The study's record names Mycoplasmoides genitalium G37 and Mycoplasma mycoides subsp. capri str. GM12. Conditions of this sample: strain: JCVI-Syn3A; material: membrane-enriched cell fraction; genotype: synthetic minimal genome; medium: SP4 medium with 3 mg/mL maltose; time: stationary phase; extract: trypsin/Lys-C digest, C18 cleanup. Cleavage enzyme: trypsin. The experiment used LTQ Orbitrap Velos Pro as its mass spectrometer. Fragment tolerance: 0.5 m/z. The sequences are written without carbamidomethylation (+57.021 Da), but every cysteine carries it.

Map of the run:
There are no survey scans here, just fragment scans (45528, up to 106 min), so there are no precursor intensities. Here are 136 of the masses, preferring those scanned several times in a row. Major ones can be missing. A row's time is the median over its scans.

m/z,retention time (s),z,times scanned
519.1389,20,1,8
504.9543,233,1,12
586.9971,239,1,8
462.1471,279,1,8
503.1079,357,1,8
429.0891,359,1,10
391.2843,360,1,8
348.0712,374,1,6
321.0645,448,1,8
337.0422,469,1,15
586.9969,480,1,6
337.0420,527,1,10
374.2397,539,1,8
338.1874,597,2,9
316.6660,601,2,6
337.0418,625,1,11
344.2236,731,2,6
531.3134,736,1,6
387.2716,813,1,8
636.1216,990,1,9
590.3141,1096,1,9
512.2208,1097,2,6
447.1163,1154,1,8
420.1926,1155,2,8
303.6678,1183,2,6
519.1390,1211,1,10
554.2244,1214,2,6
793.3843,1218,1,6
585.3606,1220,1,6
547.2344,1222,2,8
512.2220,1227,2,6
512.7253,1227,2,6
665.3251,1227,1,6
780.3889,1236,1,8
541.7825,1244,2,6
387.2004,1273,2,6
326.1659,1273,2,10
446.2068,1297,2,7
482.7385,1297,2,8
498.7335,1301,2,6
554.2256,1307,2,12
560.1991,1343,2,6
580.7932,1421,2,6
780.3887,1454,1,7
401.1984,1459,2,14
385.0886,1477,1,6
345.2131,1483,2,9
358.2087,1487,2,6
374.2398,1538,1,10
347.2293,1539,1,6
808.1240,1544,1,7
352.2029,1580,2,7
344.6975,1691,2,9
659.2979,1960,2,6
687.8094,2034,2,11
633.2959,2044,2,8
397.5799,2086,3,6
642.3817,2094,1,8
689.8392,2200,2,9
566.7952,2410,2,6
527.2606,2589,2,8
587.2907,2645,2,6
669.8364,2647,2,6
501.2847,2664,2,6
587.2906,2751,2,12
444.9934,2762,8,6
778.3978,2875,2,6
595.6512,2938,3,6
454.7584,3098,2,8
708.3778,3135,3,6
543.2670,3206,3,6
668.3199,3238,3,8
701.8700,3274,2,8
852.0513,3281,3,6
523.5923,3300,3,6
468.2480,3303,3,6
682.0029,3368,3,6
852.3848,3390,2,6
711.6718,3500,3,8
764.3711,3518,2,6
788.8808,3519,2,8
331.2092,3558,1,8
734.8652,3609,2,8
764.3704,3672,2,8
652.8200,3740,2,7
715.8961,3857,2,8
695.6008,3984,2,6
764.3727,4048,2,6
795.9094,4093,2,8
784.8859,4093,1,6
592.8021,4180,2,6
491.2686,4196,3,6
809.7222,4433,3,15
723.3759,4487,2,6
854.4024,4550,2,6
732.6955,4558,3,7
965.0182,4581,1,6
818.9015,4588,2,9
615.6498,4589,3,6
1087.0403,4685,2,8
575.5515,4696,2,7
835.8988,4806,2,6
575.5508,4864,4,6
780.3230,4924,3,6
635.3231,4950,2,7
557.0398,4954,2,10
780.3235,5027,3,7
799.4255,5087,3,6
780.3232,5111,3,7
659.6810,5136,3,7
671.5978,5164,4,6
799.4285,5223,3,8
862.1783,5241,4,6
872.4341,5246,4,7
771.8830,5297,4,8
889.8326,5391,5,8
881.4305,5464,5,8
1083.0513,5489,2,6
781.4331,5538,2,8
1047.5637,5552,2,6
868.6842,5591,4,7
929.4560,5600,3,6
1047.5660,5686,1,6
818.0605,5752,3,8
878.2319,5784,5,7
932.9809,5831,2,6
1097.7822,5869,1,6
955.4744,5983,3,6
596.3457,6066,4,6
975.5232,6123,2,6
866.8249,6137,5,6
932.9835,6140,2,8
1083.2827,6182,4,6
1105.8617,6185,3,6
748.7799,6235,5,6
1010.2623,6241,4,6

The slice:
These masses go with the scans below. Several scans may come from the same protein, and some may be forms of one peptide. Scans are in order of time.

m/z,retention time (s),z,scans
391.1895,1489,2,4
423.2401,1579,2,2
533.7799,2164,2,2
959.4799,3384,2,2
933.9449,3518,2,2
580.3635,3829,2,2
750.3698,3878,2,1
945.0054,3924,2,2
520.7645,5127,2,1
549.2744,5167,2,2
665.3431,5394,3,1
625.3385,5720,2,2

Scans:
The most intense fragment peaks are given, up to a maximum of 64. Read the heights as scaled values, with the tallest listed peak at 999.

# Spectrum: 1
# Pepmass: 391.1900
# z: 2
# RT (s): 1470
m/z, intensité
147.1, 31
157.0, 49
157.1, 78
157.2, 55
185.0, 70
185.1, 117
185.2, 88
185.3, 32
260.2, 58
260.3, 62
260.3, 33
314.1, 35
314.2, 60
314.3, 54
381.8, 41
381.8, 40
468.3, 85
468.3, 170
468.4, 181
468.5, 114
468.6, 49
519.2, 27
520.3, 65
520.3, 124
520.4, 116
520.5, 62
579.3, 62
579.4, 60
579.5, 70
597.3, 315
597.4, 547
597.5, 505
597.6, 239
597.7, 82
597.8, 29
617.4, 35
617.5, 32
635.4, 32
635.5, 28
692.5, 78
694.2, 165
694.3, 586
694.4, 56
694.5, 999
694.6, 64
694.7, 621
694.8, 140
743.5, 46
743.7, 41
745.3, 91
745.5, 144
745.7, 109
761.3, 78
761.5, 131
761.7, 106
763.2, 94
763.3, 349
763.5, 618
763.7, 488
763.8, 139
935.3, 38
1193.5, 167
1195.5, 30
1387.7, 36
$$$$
What each peak is: none
Peptide: unknown

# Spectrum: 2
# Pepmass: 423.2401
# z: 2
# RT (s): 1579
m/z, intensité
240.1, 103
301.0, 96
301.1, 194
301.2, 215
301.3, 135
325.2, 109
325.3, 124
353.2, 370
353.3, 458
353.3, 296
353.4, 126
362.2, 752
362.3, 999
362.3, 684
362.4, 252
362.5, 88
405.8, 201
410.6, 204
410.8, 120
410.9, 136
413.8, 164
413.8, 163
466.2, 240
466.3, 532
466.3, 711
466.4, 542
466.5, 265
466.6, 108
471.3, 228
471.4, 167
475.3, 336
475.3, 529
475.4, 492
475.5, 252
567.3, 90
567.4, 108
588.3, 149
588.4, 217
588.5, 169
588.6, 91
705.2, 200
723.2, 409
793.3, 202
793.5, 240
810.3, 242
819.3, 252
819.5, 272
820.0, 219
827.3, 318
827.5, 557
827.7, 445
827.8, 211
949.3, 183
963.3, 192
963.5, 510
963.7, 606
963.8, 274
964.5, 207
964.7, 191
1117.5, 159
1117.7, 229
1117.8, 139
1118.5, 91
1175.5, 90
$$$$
What each peak is:
mz,ion
362.3,y3
466.3,b4-H2O
475.3,y4
353.3,b3-H2O
588.4,y5
567.4,b5-H2O
240.1,b2-H2O
Peptide: EQIITNK (prob. 70%); none of these (prob. 30%)

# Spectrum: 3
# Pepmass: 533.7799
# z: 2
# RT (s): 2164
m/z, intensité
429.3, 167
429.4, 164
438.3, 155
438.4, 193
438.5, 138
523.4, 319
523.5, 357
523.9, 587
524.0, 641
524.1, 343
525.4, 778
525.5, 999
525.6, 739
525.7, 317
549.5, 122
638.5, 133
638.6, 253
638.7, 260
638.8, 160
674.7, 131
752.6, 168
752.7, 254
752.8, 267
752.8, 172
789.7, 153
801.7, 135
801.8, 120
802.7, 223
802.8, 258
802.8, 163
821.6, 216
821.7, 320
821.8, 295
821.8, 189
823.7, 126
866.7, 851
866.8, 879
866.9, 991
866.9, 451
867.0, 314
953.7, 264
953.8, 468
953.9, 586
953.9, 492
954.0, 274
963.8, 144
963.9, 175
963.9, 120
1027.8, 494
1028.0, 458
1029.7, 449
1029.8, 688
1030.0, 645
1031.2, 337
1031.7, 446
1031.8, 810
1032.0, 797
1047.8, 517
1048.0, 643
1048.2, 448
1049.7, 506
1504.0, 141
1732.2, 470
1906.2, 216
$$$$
What each peak is:
mz,ion
866.9,y8
525.6,y5
953.9,y9
821.8,a8
752.8,y7
638.7,y6
438.4,y4
429.3,b4
Peptide: ISNNISYGAK (prob. 90%)

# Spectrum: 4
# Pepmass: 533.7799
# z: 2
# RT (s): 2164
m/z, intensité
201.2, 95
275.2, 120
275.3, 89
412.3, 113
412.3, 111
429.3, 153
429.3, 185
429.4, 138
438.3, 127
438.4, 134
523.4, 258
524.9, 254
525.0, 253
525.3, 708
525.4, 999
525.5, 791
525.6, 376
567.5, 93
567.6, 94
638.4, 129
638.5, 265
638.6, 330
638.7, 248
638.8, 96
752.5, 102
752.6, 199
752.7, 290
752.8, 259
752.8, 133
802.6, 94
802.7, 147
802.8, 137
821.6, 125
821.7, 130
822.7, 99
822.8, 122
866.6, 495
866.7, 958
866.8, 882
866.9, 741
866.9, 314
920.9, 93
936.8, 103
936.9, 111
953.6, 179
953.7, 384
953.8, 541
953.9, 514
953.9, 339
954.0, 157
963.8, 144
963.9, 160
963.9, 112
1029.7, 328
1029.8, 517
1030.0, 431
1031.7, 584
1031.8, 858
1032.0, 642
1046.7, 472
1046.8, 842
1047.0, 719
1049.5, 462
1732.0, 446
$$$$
Same precursor as scan 3 and at about the same time. The peaks in common include that scan's b4, y4, y5, y6, y7, y8 and y9.
What each peak is:
mz,ion
866.7,y8
525.5,y5
953.8,y9
638.6,y6
752.7,y7
524.9,precursor-H2O++
429.3,b4
438.4,y4
821.7,a8
412.3,b4-NH3
936.8,y9-NH3
201.2,b2
920.9,b9
275.3,y3
Peptide: ISNNISYGAK (prob. 90%)

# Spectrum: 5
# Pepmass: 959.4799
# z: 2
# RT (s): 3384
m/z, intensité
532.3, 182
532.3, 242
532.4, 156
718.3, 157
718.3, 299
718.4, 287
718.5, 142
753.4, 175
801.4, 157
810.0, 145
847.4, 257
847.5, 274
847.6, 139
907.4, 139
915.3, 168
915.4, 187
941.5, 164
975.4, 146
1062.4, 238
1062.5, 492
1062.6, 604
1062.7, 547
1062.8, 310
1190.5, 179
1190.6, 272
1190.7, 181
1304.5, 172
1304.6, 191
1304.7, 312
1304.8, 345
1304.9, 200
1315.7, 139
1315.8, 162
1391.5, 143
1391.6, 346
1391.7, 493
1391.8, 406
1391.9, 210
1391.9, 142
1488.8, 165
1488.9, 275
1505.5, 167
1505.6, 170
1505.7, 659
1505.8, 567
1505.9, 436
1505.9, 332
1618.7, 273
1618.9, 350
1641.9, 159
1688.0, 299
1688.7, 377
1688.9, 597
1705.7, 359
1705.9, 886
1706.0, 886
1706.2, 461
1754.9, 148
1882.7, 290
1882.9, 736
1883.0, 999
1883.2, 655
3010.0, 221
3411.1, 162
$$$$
What each peak is:
mz,ion
1706.0,y16
1505.7,y14
1062.6,y10
1688.9,y16-NH3
1391.7,y13
1618.9,y15
1304.8,y12
718.3,y7
1688.0,y16-H2O
1488.9,y14-NH3
847.5,y8
1190.6,y11
532.3,y5
753.4,y14++
1315.8,b12
1641.9,b16-NH3
1754.9,b17-NH3
975.4,y9
810.0,y15++
Peptide: VISINSNQSQEDASNALK (prob. 99%)

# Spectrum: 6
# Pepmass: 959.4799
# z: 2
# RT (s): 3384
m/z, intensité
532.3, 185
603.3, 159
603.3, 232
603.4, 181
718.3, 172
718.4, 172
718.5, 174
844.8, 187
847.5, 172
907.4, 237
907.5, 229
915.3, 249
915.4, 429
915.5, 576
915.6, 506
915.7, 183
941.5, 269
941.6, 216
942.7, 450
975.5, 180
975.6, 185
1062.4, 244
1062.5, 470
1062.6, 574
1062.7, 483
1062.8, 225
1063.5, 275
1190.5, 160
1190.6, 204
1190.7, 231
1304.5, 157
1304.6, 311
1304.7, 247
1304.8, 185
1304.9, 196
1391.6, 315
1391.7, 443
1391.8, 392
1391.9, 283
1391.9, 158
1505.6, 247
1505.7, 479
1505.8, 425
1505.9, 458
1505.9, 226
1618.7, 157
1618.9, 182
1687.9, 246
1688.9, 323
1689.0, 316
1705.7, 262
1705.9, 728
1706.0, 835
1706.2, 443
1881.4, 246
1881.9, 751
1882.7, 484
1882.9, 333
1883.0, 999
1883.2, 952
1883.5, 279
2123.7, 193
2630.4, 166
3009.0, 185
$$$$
Same precursor as scan 5 and at about the same time. The peaks in common include scan 5's y9, y10, y11, y12, y13, y14, y15 and y16.
What each peak is:
mz,ion
1706.0,y16
1062.6,y10
1505.7,y14
1391.7,y13
1688.9,y16-NH3
1304.6,y12
1687.9,y16-H2O
603.3,y6
1190.7,y11
532.3,y5
975.6,y9
1618.9,y15
718.5,y7
847.5,y8
Peptide: VISINSNQSQEDASNALK (prob. 99%)

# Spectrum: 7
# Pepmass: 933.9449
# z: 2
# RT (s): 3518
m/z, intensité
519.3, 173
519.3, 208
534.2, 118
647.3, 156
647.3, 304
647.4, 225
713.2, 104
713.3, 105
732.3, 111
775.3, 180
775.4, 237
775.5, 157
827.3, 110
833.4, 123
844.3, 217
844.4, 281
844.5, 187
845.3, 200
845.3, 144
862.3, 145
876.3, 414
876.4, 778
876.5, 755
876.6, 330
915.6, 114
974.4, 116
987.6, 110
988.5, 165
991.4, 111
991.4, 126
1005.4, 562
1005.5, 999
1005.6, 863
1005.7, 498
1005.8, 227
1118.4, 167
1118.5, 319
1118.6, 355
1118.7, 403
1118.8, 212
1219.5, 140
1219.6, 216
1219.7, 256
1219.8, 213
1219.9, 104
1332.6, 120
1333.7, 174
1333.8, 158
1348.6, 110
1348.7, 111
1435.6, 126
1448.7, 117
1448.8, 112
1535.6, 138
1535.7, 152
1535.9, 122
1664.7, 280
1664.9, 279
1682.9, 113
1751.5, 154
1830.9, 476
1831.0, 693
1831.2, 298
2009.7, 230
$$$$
What each peak is:
mz,ion
1005.5,y9
876.4,y8
1118.7,y10
647.3,y6
844.4,b8-H2O
1664.9,y15-H2O or a16
1219.7,y11
775.4,y7
519.3,y5
1333.7,y12
988.5,y9-NH3
1535.7,y14
862.3,b8
1435.6,b13
991.4,b9
534.2,b5
1448.7,y13
974.4,b9-NH3
1682.9,y15
1348.7,b12
732.3,b7-NH3
987.6,y9-H2O
Peptide: SPFSDNTIETQQSGLSR (prob. 99%)

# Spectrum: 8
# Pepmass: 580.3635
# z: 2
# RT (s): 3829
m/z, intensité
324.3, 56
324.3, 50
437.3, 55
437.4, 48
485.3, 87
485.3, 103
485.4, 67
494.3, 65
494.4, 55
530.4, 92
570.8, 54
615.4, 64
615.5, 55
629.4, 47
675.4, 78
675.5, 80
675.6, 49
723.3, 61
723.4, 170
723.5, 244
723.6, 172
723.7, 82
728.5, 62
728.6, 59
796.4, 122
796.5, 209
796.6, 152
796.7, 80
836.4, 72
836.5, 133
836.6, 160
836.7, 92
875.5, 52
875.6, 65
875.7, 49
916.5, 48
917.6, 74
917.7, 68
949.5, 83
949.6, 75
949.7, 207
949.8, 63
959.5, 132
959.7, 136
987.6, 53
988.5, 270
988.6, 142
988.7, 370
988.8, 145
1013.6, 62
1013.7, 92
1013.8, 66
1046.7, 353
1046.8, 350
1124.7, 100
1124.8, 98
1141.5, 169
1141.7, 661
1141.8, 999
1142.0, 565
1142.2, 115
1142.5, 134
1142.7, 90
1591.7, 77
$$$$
What each peak is:
mz,ion
1046.7,y9
723.5,y6
949.7,y8
836.6,y7
485.3,y4
1013.7,b9
675.5,b6
324.3,b3
437.3,b4
Peptide: LPIIHTPLQK (prob. 85%); none of these (prob. 15%)

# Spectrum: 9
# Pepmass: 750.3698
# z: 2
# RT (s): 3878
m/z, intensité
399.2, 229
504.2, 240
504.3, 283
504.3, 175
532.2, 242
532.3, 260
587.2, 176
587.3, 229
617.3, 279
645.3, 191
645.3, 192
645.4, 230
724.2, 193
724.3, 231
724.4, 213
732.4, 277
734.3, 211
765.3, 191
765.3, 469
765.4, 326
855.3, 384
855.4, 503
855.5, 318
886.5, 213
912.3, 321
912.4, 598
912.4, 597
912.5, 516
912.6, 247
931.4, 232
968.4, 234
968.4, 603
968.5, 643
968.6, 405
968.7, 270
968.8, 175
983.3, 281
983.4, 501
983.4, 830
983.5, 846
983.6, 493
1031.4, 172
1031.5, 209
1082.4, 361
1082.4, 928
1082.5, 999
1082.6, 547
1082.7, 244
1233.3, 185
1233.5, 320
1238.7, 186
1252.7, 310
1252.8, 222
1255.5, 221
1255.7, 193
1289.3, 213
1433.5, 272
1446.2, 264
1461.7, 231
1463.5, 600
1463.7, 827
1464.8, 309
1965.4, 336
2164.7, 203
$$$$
What each peak is:
mz,ion
1082.5,b9
968.5,b8
855.4,b7
1252.7,b11
532.3,y5
724.3,b6-H2O
645.4,y6
1255.5,y11-NH3
886.5,y8
Peptide: INQEEQIINGIND (prob. 90%)

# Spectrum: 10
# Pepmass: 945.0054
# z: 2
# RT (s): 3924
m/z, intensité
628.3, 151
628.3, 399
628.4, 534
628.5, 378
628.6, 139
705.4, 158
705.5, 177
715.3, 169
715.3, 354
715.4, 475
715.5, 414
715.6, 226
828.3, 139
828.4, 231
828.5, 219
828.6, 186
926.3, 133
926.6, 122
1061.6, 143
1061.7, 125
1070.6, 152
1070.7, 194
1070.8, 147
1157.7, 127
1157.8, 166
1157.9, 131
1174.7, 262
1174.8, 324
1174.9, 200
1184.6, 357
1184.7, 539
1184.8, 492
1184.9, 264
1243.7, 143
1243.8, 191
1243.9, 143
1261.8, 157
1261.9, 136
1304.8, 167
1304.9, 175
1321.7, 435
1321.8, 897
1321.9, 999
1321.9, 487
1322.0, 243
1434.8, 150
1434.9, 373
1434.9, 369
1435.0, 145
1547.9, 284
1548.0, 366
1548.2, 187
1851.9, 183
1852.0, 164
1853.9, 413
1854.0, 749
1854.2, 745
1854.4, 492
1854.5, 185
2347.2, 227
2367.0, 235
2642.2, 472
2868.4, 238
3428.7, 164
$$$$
What each peak is:
mz,ion
1321.9,y11
1184.7,y10
628.4,y5
715.4,y6
1434.9,y12
1548.0,y13
1174.8,b10
828.4,y7
1070.7,y9
1243.8,b11-H2O
705.5,b6
1304.9,y11-NH3
1157.8,b10-NH3
1261.8,b11
1061.6,b9
Peptide: NNILLHNNQISPENIR (prob. 90%)

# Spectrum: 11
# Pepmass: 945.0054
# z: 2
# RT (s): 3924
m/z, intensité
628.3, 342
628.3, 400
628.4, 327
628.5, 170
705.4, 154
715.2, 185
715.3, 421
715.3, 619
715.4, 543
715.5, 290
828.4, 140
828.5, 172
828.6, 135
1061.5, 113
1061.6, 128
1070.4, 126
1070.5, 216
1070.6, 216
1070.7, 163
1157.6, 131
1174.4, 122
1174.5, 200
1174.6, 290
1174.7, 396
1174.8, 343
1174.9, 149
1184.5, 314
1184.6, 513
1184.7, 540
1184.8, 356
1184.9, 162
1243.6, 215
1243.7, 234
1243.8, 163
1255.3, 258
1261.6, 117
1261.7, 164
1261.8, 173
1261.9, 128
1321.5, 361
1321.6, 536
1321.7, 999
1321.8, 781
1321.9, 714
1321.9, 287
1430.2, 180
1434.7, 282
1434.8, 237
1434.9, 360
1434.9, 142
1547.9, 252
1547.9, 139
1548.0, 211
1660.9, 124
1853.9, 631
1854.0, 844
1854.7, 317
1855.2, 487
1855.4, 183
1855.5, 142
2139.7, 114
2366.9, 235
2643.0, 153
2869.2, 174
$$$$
The same precursor as scan 10 and at about the same time. Recurring here: that scan's y5, y6, y7, y9, y10, y11, y12 and y13.
What each peak is:
mz,ion
1321.7,y11
715.3,y6
1184.7,y10
628.3,y5
1174.7,b10
1434.9,y12
1547.9,y13
1243.7,b11-H2O
1070.5,y9
1261.8,b11
828.5,y7
705.4,b6
1157.6,b10-NH3
1061.6,b9
1660.9,y14
Peptide: NNILLHNNQISPENIR (prob. 99%)

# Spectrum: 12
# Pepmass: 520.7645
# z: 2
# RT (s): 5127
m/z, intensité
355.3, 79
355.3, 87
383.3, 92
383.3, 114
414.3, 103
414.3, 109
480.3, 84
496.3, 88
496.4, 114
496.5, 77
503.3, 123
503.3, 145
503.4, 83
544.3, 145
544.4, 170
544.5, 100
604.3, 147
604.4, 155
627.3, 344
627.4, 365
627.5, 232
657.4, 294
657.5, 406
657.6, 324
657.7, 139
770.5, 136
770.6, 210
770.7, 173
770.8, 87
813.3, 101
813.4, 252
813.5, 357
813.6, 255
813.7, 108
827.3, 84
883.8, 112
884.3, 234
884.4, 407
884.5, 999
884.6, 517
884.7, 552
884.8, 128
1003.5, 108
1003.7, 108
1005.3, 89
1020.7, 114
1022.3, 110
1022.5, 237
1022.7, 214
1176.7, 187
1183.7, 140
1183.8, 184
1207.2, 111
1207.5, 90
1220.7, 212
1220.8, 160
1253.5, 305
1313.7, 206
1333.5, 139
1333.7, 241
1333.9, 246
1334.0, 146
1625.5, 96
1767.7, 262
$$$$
What each peak is:
mz,ion
884.5,y7
627.4,y5
813.5,y6
414.3,b4
480.3,y4
Peptide: GVAWFEFGK (prob. 65%); none of these (prob. 35%)

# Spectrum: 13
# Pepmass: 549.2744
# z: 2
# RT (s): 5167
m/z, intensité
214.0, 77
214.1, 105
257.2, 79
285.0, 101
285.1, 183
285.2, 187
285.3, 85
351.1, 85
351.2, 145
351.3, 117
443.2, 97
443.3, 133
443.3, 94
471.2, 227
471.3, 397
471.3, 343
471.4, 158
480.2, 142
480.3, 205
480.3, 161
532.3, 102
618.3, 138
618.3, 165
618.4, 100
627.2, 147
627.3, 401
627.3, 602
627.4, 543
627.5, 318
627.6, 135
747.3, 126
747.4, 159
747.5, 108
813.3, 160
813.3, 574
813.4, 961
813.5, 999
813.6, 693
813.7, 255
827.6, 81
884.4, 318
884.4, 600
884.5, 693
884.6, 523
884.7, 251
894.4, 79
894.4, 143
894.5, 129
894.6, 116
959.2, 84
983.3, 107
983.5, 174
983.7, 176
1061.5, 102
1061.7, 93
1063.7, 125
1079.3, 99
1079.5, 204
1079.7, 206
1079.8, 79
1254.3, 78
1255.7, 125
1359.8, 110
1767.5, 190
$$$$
What each peak is:
mz,ion
813.5,y6
884.5,y7
627.3,y5
471.3,b5
480.3,y4
285.2,b4
983.7,y8
618.3,b6
747.4,b7
351.2,y3
894.4,b8
214.1,b3
257.2,a4
Peptide: GGVAWFEFGK (prob. 99%)

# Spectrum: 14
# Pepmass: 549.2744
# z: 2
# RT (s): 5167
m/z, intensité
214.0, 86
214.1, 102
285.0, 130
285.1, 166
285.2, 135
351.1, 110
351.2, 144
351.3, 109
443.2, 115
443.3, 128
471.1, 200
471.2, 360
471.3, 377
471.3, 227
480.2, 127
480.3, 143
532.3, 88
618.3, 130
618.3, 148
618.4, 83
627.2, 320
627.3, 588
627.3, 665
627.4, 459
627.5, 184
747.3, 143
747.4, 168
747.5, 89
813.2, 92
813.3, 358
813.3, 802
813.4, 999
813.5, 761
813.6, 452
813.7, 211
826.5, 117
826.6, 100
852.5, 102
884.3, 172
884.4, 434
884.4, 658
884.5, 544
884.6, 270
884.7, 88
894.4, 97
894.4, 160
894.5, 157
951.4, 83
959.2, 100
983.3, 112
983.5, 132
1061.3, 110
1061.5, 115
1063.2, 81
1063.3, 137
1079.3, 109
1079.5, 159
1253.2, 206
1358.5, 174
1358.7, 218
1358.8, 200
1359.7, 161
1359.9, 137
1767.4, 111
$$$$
The same precursor as scan 13 and at about the same time. Shared peaks include that scan's b7, b8, y3, y4, y5, y6, y7 and y8.
What each peak is:
mz,ion
813.4,y6
627.3,y5
884.4,y7
471.3,b5
747.4,b7
285.1,b4
894.4,b8
618.3,b6
351.2,y3
480.3,y4
983.5,y8
443.2,y7++ or a5
214.1,b3
951.4,b9
Peptide: GGVAWFEFGK (prob. 99%)

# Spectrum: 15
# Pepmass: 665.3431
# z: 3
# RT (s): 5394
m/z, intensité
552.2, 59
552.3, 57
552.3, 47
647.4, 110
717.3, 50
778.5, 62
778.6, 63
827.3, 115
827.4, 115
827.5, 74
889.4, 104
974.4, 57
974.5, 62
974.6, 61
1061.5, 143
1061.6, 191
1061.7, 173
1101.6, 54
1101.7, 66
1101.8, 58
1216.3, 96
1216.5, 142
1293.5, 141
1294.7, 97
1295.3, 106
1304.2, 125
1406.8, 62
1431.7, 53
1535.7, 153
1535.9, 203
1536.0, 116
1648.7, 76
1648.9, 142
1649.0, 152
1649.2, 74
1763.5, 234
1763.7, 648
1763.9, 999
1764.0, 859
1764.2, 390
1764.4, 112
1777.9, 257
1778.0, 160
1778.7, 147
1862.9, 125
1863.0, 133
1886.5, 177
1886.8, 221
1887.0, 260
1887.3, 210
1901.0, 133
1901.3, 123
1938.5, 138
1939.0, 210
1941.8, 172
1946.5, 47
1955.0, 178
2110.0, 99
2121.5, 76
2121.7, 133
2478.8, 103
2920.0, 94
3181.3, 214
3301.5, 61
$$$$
What each peak is:
mz,ion
1763.9,y14
1535.9,y12
1649.0,y13
1216.5,b10
1863.0,y15
889.4,y7-H2O
778.6,y6
1406.8,y11
552.2,y4
Peptide: MVDLENKEQEILELYK (prob. 90%)

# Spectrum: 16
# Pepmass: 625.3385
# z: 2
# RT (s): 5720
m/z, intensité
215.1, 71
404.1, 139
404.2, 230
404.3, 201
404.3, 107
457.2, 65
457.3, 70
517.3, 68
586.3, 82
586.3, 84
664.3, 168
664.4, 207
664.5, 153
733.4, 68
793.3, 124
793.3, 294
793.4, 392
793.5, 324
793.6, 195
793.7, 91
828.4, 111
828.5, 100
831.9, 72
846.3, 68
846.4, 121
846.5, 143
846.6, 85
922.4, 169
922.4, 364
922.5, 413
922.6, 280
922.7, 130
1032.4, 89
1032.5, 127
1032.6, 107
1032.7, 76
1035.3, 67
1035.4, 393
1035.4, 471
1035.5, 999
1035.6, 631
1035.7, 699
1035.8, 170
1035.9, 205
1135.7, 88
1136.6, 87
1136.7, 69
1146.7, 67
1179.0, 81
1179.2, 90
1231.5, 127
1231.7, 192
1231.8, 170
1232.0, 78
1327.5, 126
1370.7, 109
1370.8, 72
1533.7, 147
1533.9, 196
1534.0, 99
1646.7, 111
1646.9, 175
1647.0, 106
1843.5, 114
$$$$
What each peak is:
mz,ion
1035.5,y9
922.5,y8
793.4,y7
404.2,y4
664.4,y6
846.5,b7
1032.5,b9
828.4,b7-H2O
586.3,b5
215.1,b2
457.3,b4
733.4,b6
517.3,y5
Peptide: LTLEEFLGEAK (prob. 99%)

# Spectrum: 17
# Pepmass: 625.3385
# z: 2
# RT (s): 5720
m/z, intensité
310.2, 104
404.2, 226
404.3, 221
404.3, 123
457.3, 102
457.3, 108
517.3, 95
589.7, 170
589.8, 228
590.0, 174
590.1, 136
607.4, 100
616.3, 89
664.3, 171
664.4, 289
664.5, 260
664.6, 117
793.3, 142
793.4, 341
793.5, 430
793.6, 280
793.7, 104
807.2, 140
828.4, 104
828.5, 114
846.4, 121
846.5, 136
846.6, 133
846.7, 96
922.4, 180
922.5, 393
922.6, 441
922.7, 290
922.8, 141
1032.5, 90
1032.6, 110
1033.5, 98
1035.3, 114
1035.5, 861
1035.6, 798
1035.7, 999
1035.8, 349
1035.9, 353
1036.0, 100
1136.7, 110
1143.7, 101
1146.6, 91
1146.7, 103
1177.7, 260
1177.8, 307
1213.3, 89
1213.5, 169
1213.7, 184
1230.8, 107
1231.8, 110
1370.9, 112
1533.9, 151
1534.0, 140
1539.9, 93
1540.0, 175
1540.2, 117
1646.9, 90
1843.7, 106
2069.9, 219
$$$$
The same precursor as scan 16 and at about the same time. Recurring here: that scan's b7, b9, y4, y5, y6, y7, y8 and y9.
What each peak is:
mz,ion
1035.7,y9
922.6,y8
793.5,y7
664.4,y6
404.2,y4
846.5,b7
828.5,b7-H2O
1136.7,y10
1032.6,b9
457.3,b4
310.2,b3-H2O
517.3,y5
616.3,precursor-H2O++
Peptide: LTLEEFLGEAK (prob. 90%)

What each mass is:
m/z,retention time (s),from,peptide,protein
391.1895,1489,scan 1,unknown,-
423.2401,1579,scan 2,EQIITNK (uncertain),"Export membrane family protein (A0AAE2EIW3), if the peptide is right"
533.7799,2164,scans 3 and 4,ISNNISYGAK,Export membrane family protein (A0AAE2EIW3)
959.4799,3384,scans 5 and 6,VISINSNQSQEDASNALK,mgtE
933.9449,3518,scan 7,SPFSDNTIETQQSGLSR,Export membrane family protein (A0AAE2EIW3)
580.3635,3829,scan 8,LPIIHTPLQK,Membrane transport family protein (A0AAE2JTJ4)
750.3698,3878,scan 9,INQEEQIINGIND,Export membrane family protein (A0AAE2EIW3)
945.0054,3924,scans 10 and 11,NNILLHNNQISPENIR,Export membrane family protein (A0AAE2EIW3)
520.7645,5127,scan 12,GVAWFEFGK (uncertain),"Membrane transport family protein (A0AAE2JTJ4), if the peptide is right"
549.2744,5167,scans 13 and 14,GGVAWFEFGK,Membrane transport family protein (A0AAE2JTJ4)
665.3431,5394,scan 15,MVDLENKEQEILELYK,mgtE
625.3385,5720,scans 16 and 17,LTLEEFLGEAK,Export membrane family protein (A0AAE2EIW3)

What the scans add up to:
- Scans 3, 4, 7, 9, 10, 11, 16 and 17: 5 peptides of Export membrane family protein (TS59_0520, A0AAE2EIW3, Mycoplasma mycoides). These scans cover residues 35-44, 83-99, 164-174, 436-451 and 1372-1384 of its 1384 residues. Scan 2 may belong here too.
- Scans 5, 6 and 15: 2 peptides of Magnesium transporter MgtE (mgtE, Q6MU74, Mycoplasma mycoides). These scans cover residues 1-16 and 205-222 of its 467 residues.
- Scans 8, 13 and 14: 2 peptides of Membrane transport family protein (TS59_0035, A0AAE2JTJ4, Mycoplasma mycoides). These scans cover residues 234-243 and 245-254 of its 374 residues. Scan 12 may belong here too.